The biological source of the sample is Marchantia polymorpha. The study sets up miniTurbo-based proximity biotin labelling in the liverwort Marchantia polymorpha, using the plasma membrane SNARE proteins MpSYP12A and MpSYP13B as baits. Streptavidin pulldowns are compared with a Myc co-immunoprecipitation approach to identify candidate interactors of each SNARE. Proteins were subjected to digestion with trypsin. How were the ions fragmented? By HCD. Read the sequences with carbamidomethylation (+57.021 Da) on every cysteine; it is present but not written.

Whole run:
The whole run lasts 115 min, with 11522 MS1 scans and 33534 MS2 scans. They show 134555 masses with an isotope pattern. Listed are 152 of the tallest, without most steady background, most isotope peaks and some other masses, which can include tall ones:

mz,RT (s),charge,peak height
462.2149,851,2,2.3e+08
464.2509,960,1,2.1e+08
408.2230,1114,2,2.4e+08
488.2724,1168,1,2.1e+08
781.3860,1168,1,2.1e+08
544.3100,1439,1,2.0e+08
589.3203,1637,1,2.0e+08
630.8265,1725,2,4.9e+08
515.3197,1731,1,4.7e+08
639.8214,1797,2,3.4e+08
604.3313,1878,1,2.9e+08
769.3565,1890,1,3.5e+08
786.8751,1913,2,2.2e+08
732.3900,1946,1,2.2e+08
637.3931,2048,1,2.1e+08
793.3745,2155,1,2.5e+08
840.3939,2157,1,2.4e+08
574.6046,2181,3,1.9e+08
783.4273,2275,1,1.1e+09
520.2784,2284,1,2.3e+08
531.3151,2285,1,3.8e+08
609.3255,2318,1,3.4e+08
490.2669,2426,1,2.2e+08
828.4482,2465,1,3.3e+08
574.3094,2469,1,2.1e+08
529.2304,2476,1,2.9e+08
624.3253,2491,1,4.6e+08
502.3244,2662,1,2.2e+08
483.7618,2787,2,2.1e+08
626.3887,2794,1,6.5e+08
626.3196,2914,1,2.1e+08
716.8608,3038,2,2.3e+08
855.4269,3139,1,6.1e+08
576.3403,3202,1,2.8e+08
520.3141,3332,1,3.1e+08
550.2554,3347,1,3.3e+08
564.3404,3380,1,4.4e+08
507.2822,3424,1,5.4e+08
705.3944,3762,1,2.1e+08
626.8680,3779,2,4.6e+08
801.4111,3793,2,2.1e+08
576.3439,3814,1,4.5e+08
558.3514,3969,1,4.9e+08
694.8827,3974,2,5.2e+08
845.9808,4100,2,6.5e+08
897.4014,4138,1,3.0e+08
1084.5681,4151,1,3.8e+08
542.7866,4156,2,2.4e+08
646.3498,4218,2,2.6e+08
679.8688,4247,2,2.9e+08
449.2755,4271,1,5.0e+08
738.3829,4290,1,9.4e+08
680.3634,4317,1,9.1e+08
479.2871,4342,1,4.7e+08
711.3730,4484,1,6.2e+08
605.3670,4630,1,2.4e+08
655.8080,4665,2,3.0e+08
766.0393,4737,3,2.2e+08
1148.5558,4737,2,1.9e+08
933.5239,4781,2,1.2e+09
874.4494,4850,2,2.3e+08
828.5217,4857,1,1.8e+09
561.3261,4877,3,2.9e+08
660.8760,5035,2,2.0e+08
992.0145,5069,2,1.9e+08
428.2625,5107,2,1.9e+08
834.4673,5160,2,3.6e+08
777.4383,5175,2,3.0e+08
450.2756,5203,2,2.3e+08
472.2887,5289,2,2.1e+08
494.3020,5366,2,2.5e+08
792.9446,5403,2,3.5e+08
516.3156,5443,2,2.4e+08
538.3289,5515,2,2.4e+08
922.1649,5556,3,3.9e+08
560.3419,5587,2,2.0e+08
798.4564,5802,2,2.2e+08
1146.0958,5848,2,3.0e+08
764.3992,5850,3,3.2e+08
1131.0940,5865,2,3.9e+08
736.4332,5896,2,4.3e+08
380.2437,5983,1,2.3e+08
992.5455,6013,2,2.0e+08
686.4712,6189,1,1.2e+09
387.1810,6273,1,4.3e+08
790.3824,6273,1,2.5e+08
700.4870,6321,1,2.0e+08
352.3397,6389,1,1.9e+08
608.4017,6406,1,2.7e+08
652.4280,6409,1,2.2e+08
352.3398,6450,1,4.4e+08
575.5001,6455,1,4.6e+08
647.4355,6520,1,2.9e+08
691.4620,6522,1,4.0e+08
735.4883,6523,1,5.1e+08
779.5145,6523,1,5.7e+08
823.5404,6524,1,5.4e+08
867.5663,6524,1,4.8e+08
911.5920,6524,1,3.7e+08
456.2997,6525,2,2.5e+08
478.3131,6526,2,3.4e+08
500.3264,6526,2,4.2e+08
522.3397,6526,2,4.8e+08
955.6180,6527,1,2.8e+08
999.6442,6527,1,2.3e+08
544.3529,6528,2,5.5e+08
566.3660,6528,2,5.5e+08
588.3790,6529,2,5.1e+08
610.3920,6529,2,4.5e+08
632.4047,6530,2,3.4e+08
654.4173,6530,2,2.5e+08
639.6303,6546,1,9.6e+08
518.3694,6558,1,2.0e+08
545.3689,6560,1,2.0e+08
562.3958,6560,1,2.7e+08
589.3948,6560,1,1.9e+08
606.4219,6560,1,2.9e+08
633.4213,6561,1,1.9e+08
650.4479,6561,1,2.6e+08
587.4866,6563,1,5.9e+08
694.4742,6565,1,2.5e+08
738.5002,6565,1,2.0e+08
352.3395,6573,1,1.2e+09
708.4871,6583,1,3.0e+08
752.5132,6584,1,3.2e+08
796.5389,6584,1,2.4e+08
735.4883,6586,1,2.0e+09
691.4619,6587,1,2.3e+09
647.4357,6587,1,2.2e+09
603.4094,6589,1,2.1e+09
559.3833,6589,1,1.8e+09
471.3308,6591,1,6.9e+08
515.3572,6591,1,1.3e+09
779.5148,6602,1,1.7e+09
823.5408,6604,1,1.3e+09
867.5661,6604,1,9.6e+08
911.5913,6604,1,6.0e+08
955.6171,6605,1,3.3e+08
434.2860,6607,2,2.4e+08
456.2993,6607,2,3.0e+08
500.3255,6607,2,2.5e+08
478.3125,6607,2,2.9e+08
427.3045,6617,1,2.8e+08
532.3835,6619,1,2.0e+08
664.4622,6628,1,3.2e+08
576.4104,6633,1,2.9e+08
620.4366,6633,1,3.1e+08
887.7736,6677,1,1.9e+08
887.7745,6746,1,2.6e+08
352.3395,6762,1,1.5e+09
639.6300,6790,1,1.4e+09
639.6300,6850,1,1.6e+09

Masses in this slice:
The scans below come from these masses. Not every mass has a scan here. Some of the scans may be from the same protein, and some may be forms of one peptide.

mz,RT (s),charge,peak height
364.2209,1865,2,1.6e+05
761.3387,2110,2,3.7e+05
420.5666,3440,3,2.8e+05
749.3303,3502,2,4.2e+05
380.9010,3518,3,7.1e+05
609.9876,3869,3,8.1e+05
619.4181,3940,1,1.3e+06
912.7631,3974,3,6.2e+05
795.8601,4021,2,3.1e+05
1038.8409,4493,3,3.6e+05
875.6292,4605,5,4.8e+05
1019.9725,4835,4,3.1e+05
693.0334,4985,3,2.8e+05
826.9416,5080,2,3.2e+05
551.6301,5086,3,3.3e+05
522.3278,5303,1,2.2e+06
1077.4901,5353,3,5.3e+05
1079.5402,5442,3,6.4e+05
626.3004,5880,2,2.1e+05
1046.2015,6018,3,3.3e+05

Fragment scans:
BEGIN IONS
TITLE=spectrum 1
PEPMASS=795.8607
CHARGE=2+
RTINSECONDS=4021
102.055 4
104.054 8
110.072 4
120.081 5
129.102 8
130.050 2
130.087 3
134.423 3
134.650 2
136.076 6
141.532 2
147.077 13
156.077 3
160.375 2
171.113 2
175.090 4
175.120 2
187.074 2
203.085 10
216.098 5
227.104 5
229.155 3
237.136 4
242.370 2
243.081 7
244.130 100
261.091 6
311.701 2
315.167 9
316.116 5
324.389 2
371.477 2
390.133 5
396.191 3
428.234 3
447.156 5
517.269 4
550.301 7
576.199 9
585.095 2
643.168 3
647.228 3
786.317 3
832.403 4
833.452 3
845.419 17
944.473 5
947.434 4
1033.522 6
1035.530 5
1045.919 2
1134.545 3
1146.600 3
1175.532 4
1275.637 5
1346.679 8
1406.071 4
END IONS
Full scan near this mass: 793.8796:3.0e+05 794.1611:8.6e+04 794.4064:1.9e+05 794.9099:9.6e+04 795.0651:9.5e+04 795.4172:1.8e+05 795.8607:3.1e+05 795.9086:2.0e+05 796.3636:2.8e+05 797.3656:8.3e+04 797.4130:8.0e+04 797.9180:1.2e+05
Putative peptide: [Acetyl]-SMEGEAVGADVEAAGR
Probability: 0.99
Explained peaks: 175.120 is y1 | 845.419 is y9 | 944.473 is y10 | 130.050 is b1 | 261.091 is b2 | 390.133 is b3 | 447.156 is b4 | 576.199 is b5 | 647.228 is b6 | 243.081 is b2-H2O | 102.055 is a1 | 316.116 is EGE internal | 104.054 is imm. M

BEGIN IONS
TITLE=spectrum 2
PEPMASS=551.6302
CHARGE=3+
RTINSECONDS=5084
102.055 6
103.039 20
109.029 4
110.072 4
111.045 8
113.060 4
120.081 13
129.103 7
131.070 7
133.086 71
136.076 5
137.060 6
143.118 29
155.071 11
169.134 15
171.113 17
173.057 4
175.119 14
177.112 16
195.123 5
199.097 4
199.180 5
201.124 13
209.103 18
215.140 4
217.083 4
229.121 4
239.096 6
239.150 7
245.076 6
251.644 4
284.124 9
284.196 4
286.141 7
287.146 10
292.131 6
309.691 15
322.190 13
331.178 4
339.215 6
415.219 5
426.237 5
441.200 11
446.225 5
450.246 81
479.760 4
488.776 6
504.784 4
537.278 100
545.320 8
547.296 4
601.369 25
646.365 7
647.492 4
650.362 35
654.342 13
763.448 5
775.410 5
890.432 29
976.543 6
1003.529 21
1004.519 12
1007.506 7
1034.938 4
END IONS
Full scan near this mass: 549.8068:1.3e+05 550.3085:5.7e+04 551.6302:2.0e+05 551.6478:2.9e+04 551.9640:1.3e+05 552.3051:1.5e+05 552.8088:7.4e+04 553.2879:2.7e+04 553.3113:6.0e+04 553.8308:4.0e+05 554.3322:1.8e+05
Putative peptide: AHLQPVEDLISGFAR
Probability: 0.99
Explained peaks: 175.119 is y1 | 537.278 is y5 | 650.362 is y6 | 763.448 is y7 | 1007.506 is y9 | 209.103 is b2 | 322.190 is b3 | 450.246 is b4 | 547.296 is b5 | 646.365 is b6 | 775.410 is b7 | 890.432 is b8 | 1003.529 is b9 | 201.124 is IS internal | 217.083 is ED-CO internal | 245.076 is ED internal | 292.131 is SGF internal | 441.200 is PVED internal | 102.055 is imm. E | 110.072 is imm. H | 120.081 is imm. F

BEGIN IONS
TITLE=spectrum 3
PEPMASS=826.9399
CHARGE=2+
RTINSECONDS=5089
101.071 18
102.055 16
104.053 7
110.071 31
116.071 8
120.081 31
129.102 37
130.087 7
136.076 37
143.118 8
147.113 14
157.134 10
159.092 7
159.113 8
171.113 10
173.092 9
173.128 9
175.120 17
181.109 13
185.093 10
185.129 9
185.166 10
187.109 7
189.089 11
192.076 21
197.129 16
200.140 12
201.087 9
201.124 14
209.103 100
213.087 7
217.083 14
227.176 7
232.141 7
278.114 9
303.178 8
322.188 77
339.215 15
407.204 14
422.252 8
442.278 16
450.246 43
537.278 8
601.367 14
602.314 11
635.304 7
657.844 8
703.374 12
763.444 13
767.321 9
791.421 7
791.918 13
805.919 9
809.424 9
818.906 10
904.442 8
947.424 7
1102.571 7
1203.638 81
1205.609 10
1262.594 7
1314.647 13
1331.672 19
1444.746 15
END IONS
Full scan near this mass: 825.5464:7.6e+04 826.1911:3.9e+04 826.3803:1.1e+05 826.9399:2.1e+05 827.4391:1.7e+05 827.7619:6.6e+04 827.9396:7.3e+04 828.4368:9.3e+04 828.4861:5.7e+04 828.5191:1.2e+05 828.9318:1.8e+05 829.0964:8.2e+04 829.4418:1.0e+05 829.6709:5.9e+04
The same neutral mass as scan 2, at another charge and at about the same time. Recurring here: scan 2's b2, b3, b4, y1, y5 and y7.
Putative peptide: AHLQPVEDLISGFAR
Probability: 0.99
Explained peaks: 175.120 is y1 | 537.278 is y5 | 763.444 is y7 | 791.421 is y14^2+ | 209.103 is b2 | 322.188 is b3 | 450.246 is b4 | 1203.638 is b11 | 657.844 is y12-NH3^2+ | 181.109 is a2 | 422.252 is a4 | 173.128 is IS-CO internal | 197.129 is PV internal | 201.124 is IS internal | 227.176 is LI internal | 101.071 is imm. Q | 102.055 is imm. E | 110.071 is imm. H | 120.081 is imm. F | 791.918 is y14^2+ isotope

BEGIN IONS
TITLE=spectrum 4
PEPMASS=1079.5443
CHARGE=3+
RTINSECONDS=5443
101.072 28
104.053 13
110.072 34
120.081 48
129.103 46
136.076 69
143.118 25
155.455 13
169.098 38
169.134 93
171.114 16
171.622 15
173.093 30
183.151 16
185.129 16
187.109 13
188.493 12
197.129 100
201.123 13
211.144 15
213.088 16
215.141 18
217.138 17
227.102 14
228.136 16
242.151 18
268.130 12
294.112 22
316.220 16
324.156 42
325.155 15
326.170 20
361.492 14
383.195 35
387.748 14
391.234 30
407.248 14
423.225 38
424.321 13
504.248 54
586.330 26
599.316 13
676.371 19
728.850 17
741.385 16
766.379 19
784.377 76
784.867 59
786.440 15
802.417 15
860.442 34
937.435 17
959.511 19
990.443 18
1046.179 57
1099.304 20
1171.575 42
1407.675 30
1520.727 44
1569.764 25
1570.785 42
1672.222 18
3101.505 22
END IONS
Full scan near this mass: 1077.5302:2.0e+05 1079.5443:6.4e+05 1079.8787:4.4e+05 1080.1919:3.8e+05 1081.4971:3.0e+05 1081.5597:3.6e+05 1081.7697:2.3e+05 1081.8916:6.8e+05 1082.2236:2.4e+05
Putative peptide: VPPEPFVFGASWSHQPSTLPDVPSPSTPFK with an M+1 precursor
Probability: 0.60
Explained peaks: 391.234 is y3 | 676.371 is y6 | 860.442 is y8 | 959.511 is y9 | 197.129 is b2 | 423.225 is b4 | 129.103 is y1-H2O | 1520.727 is b14-H2O | 169.134 is a2 | 324.156 is PPE internal | 326.170 is LPD internal | 383.195 is PSTP internal | 101.072 is imm. Q | 110.072 is imm. H | 120.081 is imm. F

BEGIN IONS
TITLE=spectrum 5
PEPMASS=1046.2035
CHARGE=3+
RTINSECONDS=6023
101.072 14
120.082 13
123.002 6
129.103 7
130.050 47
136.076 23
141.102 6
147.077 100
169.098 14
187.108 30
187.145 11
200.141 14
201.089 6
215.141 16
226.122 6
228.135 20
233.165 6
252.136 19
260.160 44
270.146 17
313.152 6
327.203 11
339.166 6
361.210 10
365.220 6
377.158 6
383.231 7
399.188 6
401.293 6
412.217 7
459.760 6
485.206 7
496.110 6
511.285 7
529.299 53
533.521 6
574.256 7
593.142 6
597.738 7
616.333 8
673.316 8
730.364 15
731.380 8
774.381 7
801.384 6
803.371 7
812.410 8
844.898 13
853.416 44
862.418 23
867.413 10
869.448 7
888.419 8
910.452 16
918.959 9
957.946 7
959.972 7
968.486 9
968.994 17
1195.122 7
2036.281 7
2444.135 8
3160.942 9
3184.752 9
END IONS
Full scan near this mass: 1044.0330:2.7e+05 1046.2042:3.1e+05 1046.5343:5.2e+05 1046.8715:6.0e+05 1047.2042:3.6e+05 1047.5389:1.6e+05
Putative peptide: not identified

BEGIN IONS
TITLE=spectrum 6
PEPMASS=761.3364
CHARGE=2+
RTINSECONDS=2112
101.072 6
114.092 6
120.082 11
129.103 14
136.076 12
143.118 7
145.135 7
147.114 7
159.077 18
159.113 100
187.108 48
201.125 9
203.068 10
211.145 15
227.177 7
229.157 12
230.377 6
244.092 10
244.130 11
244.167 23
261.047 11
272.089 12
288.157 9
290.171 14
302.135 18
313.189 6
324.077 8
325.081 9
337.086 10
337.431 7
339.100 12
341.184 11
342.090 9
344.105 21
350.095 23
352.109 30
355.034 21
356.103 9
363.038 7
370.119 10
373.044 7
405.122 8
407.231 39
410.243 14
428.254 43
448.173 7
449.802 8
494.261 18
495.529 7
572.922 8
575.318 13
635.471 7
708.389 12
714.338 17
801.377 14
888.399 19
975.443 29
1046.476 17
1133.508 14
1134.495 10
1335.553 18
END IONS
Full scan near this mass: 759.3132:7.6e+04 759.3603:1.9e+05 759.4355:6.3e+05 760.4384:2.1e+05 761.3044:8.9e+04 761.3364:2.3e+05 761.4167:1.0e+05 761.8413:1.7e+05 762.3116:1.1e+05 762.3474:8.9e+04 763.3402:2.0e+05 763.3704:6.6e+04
Putative peptide: SVDSSASSSGYSPYK
Probability: 0.99
Explained peaks: 147.114 is y1 | 407.231 is y3 | 494.261 is y4 | 714.338 is y6 | 801.377 is y7 | 888.399 is y8 | 975.443 is y9 | 1046.476 is y10 | 1133.508 is y11 | 1335.553 is y13 | 187.108 is b2 | 302.135 is b3 | 129.103 is y1-H2O | 159.113 is a2 | 136.076 is imm. Y

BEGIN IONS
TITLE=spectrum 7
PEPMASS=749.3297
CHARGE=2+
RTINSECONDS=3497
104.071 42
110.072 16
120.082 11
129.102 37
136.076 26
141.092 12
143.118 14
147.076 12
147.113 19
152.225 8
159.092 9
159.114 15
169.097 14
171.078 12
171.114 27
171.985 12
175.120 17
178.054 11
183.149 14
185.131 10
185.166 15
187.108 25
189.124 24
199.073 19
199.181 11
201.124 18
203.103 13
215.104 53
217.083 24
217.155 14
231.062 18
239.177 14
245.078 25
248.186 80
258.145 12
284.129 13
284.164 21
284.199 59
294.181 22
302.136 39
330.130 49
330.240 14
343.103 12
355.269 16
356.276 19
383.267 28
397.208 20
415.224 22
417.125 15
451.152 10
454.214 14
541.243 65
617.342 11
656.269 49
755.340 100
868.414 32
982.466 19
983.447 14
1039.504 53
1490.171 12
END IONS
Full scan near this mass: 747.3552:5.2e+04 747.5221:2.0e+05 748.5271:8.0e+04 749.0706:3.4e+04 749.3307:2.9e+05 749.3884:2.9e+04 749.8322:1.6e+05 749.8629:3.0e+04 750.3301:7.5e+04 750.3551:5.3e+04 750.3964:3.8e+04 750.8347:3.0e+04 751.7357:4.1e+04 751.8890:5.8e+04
Putative peptide: VDDEGNIVDSCFK
Probability: 0.99
Explained peaks: 147.113 is y1 | 294.181 is y2 | 454.214 is y3 | 541.243 is y4 | 656.269 is y5 | 755.340 is y6 | 868.414 is y7 | 982.466 is y8 | 215.104 is b2 | 330.130 is b3 | 129.102 is y1-H2O | 187.108 is a2 | 302.136 is a3 | 417.125 is DDEG internal | 120.082 is imm. F

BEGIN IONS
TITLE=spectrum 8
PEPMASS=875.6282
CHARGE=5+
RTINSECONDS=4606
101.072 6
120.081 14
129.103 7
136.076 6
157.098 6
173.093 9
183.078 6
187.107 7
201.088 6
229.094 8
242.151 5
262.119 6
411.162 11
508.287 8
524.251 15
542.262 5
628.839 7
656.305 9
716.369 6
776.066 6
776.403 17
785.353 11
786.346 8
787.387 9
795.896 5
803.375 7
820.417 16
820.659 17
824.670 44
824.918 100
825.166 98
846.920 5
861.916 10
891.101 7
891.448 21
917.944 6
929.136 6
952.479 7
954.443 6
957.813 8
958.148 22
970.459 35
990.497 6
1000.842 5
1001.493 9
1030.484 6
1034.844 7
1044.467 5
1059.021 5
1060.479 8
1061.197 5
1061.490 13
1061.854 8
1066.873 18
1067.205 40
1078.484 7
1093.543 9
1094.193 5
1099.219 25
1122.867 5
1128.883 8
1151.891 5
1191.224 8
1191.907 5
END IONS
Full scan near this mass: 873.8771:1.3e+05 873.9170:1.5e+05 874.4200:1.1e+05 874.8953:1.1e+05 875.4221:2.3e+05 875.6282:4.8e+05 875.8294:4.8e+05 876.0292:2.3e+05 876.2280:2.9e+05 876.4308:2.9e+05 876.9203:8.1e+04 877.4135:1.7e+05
Putative peptide: EAGGNLNFTSSPPTESLEQANLHKQPGIDNQKPYSDVFSR with an M+1 precursor
Probability: 0.55
Other candidates: EAGGNLNFTSSPPTESLEQANLHKQ[Deamidated]PGIDNQKPYSDVFSR (prob. 0.15); EAGGNLNFTSSPPTESLEQANLHKQPGIDN[Deamidated]QKPYSDVFSR (prob. 0.15)
Explained peaks for the leading candidate: 508.287 is y4 | 970.459 is y8 | 861.916 is y15^2+ | 891.101 is y23^3+ | 957.813 is y25^3+ | 1000.842 is y26^3+ | 1066.873 is y28^3+ | 1099.219 is y29^3+ | 201.088 is b2 | 542.262 is b6 | 656.305 is b7 | 803.375 is b8 | 1078.484 is b11 | 183.078 is b2-H2O | 411.162 is b5-H2O | 524.251 is b6-H2O | 785.353 is b8-H2O | 786.346 is b8-NH3 | 1060.479 is b11-H2O | 173.093 is a2 | 229.094 is GGN internal | 101.072 is imm. Q | 120.081 is imm. F | 136.076 is imm. Y | 958.148 is y25^3+ isotope | 1061.490 is b11-H2O isotope | 1067.205 is y28^3+ isotope

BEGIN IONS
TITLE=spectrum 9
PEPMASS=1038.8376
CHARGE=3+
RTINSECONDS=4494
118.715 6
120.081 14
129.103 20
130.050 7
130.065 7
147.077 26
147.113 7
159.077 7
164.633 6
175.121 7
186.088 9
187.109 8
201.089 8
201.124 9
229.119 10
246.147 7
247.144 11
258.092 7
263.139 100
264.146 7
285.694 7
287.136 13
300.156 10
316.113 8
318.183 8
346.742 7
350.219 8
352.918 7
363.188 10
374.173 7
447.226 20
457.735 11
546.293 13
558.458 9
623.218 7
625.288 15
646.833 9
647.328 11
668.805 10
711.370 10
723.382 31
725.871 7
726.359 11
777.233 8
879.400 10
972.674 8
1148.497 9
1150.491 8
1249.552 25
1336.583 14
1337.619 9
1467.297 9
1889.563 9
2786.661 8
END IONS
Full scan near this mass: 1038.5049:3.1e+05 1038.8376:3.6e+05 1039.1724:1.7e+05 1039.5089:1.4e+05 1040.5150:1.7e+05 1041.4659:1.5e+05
Putative peptide: LHVSSAQPTASNVSALDVSPSWGTGSDVSEK with an M+1 precursor
Probability: 0.70
Other candidates: LHVSSAQPTASN[Deamidated]VSALDVSPSWGTGSDVSEK (prob. 0.20)
Explained peaks for the leading candidate: 147.113 is y1 | 363.188 is y3 | 879.400 is y9 | 1249.552 is y12 | 625.288 is y12^2+ | 1336.583 is y13 | 668.805 is y13^2+ | 350.219 is b3 | 723.382 is b7 | 646.833 is b13^2+ | 725.871 is b15^2+ | 129.103 is y1-H2O | 287.136 is SAQ internal | 300.156 is ALD internal

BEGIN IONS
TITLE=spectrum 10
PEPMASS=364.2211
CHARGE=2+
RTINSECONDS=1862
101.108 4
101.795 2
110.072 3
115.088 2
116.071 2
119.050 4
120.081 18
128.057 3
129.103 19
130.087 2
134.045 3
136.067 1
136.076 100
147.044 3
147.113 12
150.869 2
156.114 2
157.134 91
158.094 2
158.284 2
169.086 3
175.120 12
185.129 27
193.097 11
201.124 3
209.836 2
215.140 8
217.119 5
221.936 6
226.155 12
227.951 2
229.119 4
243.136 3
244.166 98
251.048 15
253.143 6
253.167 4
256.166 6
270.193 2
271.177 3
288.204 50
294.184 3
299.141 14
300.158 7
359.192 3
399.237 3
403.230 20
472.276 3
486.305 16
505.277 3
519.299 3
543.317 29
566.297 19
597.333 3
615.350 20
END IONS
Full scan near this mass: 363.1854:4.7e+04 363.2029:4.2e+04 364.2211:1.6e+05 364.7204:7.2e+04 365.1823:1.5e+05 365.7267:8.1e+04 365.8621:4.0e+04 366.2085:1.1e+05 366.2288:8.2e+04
Putative peptide: AIALDPK
Probability: 0.75
Explained peaks: 147.113 is y1 | 244.166 is y2 | 359.192 is y3 | 472.276 is y4 | 543.317 is y5 | 185.129 is b2 | 256.166 is b3 | 129.103 is y1-H2O | 130.087 is y1-NH3 | 226.155 is y2-H2O | 157.134 is a2 | 300.158 is ALD internal | 101.108 is imm. K

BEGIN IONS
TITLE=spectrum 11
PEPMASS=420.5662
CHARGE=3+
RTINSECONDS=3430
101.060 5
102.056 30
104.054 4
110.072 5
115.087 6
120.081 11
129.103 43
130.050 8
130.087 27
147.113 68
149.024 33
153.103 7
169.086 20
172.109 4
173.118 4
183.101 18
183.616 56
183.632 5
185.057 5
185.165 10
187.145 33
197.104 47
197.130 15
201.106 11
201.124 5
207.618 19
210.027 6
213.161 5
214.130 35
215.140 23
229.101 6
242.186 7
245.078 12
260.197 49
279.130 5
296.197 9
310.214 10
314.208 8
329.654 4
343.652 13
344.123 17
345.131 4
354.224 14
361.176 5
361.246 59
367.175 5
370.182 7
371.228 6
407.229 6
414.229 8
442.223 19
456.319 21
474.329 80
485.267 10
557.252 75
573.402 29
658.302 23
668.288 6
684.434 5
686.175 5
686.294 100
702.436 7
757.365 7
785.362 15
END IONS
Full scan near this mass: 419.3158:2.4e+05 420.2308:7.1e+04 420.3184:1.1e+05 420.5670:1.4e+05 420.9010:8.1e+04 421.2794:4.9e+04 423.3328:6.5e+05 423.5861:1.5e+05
Putative peptide: GRPMDEVLTIK with an M+1 precursor
Probability: 0.99
Explained peaks: 147.113 is y1 | 260.197 is y2 | 361.246 is y3 | 474.329 is y4 | 573.402 is y5 | 702.436 is y6 | 214.130 is b2 | 442.223 is b4 | 557.252 is b5 | 279.130 is b5^2+ | 686.294 is b6 | 343.652 is b6^2+ | 785.362 is b7 | 129.103 is y1-H2O | 130.087 is y1-NH3 | 242.186 is y2-H2O | 456.319 is y4-H2O | 684.434 is y6-H2O | 197.104 is b2-NH3 | 668.288 is b6-H2O | 658.302 is a6 | 757.365 is a7 | 414.229 is parent-H2O^3+ | 185.165 is VL-CO internal | 187.145 is LT-CO internal | 197.130 is LT-H2O internal | 201.106 is PM-CO internal | 213.161 is VL internal | 215.140 is LT internal | 229.101 is PM internal | 245.078 is DE internal | 296.197 is VLT-H2O internal | 314.208 is VLT internal | 102.056 is imm. E | 104.054 is imm. M

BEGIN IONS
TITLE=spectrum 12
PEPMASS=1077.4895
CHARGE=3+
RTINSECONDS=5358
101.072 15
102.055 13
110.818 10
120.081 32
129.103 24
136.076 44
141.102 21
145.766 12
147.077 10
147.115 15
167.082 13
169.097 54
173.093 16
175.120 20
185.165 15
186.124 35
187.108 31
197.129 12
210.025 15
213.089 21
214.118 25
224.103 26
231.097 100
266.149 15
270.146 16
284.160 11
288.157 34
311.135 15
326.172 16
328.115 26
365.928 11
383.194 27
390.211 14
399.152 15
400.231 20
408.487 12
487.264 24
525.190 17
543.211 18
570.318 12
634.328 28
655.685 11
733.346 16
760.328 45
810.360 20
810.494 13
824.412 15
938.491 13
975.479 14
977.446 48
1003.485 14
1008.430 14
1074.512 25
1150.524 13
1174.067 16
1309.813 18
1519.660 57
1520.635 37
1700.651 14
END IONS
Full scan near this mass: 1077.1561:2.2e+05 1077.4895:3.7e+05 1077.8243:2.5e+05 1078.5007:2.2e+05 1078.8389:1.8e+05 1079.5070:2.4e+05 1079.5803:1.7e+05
Putative peptide: NVGGSFMNFASASGPSVVPDDAGSPMDFSPQR with an M+2 precursor
Probability: 0.60
Explained peaks: 175.120 is y1 | 400.231 is y3 | 487.264 is y4 | 634.328 is y5 | 977.446 is y8 | 1519.660 is y14 | 760.328 is y14^2+ | 214.118 is b2 | 311.135 is b4-NH3 | 1008.430 is b10-NH3 | 186.124 is a2 | 266.149 is PSV-H2O internal | 284.160 is PSV internal | 328.115 is PDD internal | 399.152 is PDDA internal | 101.072 is imm. Q | 120.081 is imm. F

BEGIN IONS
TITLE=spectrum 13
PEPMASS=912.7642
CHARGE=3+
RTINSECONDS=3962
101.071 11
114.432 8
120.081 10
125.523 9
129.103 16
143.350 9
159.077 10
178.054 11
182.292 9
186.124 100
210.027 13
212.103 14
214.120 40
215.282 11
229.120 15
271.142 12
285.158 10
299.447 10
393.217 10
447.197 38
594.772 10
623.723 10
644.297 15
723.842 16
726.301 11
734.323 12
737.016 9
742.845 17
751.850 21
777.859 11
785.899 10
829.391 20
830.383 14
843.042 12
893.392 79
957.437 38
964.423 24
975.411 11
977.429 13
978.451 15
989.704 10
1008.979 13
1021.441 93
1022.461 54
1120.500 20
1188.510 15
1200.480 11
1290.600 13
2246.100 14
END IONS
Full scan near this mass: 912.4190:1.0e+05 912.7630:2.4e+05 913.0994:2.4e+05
Putative peptide: NVGSFDKNDPNVGTGLVGAPACGDVM[Oxidation]K with an M+1 precursor
Probability: 0.90
Explained peaks: 393.217 is y3 | 893.392 is y8 | 447.197 is y8^2+ | 964.423 is y9 | 1021.441 is y10 | 1120.500 is y11 | 1290.600 is y13 | 214.120 is b2 | 271.142 is b3 | 977.429 is b9 | 1188.510 is b11 | 594.772 is b11^2+ | 644.297 is b12^2+ | 751.850 is b15^2+ | 129.103 is y1-H2O | 829.391 is y8-CH4SO | 742.845 is b15-H2O^2+ | 186.124 is a2 | 159.077 is GT internal | 212.103 is PN internal | 120.081 is imm. F

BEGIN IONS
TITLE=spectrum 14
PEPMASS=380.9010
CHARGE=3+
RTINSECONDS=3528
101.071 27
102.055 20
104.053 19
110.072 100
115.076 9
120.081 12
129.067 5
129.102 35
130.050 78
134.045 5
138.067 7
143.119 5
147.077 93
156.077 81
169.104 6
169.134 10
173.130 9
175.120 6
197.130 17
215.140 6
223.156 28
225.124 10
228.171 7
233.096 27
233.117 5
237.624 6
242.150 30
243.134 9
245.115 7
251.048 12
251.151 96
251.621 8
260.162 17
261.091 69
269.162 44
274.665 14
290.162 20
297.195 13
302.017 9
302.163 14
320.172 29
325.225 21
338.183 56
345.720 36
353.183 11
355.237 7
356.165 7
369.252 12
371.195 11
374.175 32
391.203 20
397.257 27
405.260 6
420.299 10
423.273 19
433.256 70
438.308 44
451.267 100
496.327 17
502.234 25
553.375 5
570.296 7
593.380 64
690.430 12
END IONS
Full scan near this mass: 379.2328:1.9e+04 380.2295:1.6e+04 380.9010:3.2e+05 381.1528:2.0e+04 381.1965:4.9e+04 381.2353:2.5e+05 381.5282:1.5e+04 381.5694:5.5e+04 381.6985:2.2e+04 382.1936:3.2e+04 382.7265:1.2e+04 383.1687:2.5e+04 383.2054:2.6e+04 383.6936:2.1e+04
Putative peptide: HLSLPPVKLH
Probability: 0.99
Explained peaks: 156.077 is y1 | 269.162 is y2 | 397.257 is y3 | 496.327 is y4 | 593.380 is y5 | 297.195 is y5^2+ | 690.430 is y6 | 345.720 is y6^2+ | 251.151 is b2 | 338.183 is b3 | 451.267 is b4 | 274.665 is b5^2+ | 138.067 is y1-H2O | 320.172 is b3-H2O | 433.256 is b4-H2O | 223.156 is a2 | 423.273 is a4 | 169.134 is PV-CO internal | 197.130 is PV internal | 228.171 is VK internal | 325.225 is PVK internal | 438.308 is PVKL internal | 110.072 is imm. H

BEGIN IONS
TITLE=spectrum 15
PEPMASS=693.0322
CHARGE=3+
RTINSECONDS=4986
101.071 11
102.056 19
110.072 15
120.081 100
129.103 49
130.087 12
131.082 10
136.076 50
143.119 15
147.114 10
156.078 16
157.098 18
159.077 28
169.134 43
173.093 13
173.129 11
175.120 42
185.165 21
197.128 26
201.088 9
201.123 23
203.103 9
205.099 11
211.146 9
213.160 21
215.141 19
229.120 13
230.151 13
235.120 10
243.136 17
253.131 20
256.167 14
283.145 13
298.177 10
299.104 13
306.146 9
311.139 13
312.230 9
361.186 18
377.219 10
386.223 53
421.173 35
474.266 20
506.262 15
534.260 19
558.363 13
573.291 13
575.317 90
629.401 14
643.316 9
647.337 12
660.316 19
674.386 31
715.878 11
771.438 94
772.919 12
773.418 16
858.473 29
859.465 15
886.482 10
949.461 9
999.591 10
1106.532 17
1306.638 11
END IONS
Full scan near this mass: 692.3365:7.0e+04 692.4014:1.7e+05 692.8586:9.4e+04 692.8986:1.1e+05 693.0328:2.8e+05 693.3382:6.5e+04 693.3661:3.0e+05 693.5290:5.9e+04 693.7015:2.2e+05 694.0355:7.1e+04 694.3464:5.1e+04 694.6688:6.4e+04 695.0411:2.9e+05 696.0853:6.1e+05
Putative peptide: TGFDIITKDDLSPVTIADR
Probability: 0.99
Explained peaks: 175.120 is y1 | 361.186 is y3 | 474.266 is y4 | 575.317 is y5 | 674.386 is y6 | 771.438 is y7 | 386.223 is y7^2+ | 858.473 is y8 | 715.878 is y13^2+ | 886.482 is y16^2+ | 159.077 is b2 | 306.146 is b3 | 421.173 is b4 | 534.260 is b5 | 647.337 is b6 | 1106.532 is b10 | 377.219 is y7-H2O^2+ | 859.465 is b8-NH3 | 131.082 is a2 | 506.262 is a5 | 169.134 is PV-CO internal | 173.129 is LS-CO internal | 197.128 is PV internal | 201.123 is LS internal | 205.099 is GF internal | 215.141 is IT internal | 229.120 is DI internal | 230.151 is TK internal | 298.177 is LSP internal | 120.081 is imm. F

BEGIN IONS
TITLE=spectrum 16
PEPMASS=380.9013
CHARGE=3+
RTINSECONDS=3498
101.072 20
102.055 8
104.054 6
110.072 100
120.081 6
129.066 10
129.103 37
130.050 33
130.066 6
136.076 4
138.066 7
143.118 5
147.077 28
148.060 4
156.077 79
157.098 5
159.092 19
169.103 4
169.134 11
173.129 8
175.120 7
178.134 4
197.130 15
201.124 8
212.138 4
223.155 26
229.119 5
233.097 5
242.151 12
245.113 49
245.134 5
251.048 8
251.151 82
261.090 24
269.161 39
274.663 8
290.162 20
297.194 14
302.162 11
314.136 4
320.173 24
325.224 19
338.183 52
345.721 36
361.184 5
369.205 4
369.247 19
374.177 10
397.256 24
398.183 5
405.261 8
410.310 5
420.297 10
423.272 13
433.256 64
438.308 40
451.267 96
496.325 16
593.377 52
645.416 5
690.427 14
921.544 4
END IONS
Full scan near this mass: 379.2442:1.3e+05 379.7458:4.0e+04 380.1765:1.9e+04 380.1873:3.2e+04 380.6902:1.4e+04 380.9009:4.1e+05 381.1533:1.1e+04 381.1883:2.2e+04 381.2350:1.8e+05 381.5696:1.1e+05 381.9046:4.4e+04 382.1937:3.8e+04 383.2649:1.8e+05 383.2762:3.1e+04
Same precursor as scan 14. Shared peaks include scan 14's y1, y2, y3, y4, y5, y5^2+, y6 and y6^2+.
Putative peptide: HLSLPPVKLH
Probability: 0.99
Explained peaks: 156.077 is y1 | 269.161 is y2 | 397.256 is y3 | 496.325 is y4 | 593.377 is y5 | 297.194 is y5^2+ | 690.427 is y6 | 345.721 is y6^2+ | 251.151 is b2 | 338.183 is b3 | 451.267 is b4 | 274.663 is b5^2+ | 138.066 is y1-H2O | 320.173 is b3-H2O | 433.256 is b4-H2O | 223.155 is a2 | 423.272 is a4 | 169.134 is PV-CO internal | 173.129 is LS-CO internal | 197.130 is PV internal | 201.124 is LS internal | 325.224 is PVK internal | 438.308 is PVKL internal | 110.072 is imm. H

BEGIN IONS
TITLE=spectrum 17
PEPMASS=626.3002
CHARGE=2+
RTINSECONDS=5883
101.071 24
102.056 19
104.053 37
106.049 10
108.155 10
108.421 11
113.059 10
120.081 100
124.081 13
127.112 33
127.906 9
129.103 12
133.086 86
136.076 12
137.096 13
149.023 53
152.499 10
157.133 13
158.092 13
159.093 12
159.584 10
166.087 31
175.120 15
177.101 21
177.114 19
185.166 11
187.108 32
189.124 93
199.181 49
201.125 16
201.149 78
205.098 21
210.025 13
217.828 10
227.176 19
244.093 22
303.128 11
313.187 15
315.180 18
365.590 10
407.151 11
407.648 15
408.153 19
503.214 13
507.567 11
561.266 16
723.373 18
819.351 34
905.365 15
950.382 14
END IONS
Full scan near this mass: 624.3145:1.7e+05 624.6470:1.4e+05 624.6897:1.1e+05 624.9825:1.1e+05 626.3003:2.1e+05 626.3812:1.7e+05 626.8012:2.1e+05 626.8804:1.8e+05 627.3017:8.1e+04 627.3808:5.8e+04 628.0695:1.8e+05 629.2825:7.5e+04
Putative peptide: GFQDLEEMLLG
Probability: 0.98
Explained peaks: 189.124 is y2 | 205.098 is b2 | 561.266 is b5 | 819.351 is b7 | 950.382 is b8 | 177.101 is a2 | 503.214 is LEEM internal | 101.071 is imm. Q | 102.056 is imm. E | 104.053 is imm. M | 120.081 is imm. F

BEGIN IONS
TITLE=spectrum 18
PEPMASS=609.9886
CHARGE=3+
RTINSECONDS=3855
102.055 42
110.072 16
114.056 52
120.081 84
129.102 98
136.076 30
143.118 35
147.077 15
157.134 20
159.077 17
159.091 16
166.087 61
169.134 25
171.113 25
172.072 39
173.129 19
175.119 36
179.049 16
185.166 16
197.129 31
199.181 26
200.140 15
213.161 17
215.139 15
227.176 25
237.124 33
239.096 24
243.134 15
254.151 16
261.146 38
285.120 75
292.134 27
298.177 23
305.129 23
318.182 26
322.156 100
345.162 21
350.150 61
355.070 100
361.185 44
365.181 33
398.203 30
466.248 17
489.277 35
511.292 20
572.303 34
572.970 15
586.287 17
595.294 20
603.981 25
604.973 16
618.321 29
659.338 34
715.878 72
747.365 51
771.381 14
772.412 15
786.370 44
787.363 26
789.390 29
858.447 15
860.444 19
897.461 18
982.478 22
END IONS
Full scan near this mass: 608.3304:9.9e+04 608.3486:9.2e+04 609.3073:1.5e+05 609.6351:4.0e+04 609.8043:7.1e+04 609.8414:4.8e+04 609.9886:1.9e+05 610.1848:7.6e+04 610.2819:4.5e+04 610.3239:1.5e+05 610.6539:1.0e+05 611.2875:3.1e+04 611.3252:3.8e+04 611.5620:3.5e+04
Putative peptide: [Acetyl]-AGNILKEEALEEKGER
Probability: 0.99
Explained peaks: 175.119 is y1 | 361.185 is y3 | 489.277 is y4 | 618.321 is y5 | 747.365 is y6 | 860.444 is y7 | 466.248 is y8^2+ | 595.294 is y10^2+ | 659.338 is y11^2+ | 715.878 is y12^2+ | 772.412 is y13^2+ | 572.303 is y15^3+ | 114.056 is b1 | 285.120 is b3 | 398.203 is b4 | 511.292 is b5 | 897.461 is b8 | 365.181 is y6-H2O^2+ | 586.287 is y10-H2O^2+ | 603.981 is parent-H2O^3+ | 102.055 is imm. E

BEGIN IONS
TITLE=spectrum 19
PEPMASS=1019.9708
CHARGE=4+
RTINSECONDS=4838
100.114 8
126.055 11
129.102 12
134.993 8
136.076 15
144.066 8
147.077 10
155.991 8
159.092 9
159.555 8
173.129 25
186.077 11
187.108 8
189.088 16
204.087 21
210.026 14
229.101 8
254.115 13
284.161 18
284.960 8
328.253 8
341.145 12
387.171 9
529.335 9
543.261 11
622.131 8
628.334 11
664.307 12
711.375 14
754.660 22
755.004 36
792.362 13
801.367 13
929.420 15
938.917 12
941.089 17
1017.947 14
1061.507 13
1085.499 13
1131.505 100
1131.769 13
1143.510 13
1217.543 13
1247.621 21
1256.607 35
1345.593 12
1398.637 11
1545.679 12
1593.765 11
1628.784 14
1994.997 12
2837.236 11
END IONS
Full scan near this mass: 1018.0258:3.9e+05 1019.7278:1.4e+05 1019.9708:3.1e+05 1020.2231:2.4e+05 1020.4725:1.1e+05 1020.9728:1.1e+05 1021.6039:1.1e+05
Putative peptide: STIEDPRTQDLPSSSSLPMSASQDSLMEGVHQSWSER with an M+1 precursor
Probability: 0.85
Explained peaks: 664.307 is y5 | 792.362 is y6 | 929.420 is y7 | 1085.499 is y9 | 543.261 is y9^2+ | 1345.593 is y11 | 1131.505 is y20^2+ | 754.660 is y20^3+ | 189.088 is b2 | 1143.510 is b10 | 1256.607 is b11 | 284.161 is b3-H2O | 387.171 is PMSA internal | 711.375 is PRTQDL internal | 159.092 is imm. W

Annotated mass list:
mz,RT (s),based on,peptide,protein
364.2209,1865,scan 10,AIALDPK (uncertain),"J domain-containing protein (A0A176VC91), if the peptide is right"
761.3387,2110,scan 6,SVDSSASSSGYSPYK,J domain-containing protein (A0A176VC91)
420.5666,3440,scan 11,GRPMDEVLTIK with an M+1 precursor,Iron-sulfur cluster assembly protein (A0A176W4R6)
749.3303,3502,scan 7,VDDEGNIVDSCFK,Iron-sulfur cluster assembly protein (A0A176W4R6)
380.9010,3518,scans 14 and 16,HLSLPPVKLH,Iron-sulfur cluster assembly protein (A0A176W4R6)
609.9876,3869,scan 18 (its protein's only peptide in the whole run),[Acetyl]-AGNILKEEALEEKGER,T-complex protein 1 subunit beta (A0A176VTZ8) (rests on one peptide)
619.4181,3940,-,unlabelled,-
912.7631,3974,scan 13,NVGSFDKNDPNVGTGLVGAPACGDVM[Oxidation]K with an M+1 precursor,Iron-sulfur cluster assembly protein (A0A176W4R6)
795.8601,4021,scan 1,[Acetyl]-SMEGEAVGADVEAAGR,Nucleoporin Nup133/Nup155-like N-terminal domain-containing protein (A0A176WFD6)
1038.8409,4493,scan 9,LHVSSAQPTASNVSALDVSPSWGTGSDVSEK with an M+1 precursor (uncertain),J domain-containing protein (A0A176VC91)
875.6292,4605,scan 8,EAGGNLNFTSSPPTESLEQANLHKQPGIDNQKPYSDVFSR with an M+1 precursor (uncertain),"J domain-containing protein (A0A176VC91), if the peptide is right"
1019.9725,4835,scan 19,STIEDPRTQDLPSSSSLPMSASQDSLMEGVHQSWSER with an M+1 precursor,J domain-containing protein (A0A176VC91)
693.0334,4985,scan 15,TGFDIITKDDLSPVTIADR,histidinol-phosphatase (A0A176W2K3)
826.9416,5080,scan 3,AHLQPVEDLISGFAR,J domain-containing protein (A0A176VC91)
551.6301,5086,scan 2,AHLQPVEDLISGFAR,J domain-containing protein (A0A176VC91)
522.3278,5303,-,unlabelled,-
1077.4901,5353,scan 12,NVGGSFMNFASASGPSVVPDDAGSPMDFSPQR with an M+2 precursor (uncertain),"J domain-containing protein (A0A176VC91), if the peptide is right"
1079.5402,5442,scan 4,VPPEPFVFGASWSHQPSTLPDVPSPSTPFK with an M+1 precursor (uncertain),"J domain-containing protein (A0A176VC91), if the peptide is right"
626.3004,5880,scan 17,GFQDLEEMLLG,Nucleoporin Nup133/Nup155-like N-terminal domain-containing protein (A0A176WFD6)
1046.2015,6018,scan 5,unlabelled,-

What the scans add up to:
- Scans 1 and 17: 2 peptides of Nucleoporin Nup133/Nup155-like N-terminal domain-containing protein (AXG93_4031s1120, A0A176WFD6). These scans cover residues 2-17 and 1500-1510 of its 1510 residues.
- Scans 2, 3, 6, 9 and 19: 4 peptides of J domain-containing protein (AXG93_4101s1200, A0A176VC91). These scans cover residues 216-246, 357-393, 506-520 and 1030-1044 of its 1809 residues. Scans 4, 8, 10 and 12 may belong here too.
- Scans 7, 11, 13, 14 and 16: 4 peptides of Iron-sulfur cluster assembly protein (AXG93_4009s1160, A0A176W4R6). These scans cover residues 41-67, 72-84, 104-114 and 121-130 of its 166 residues.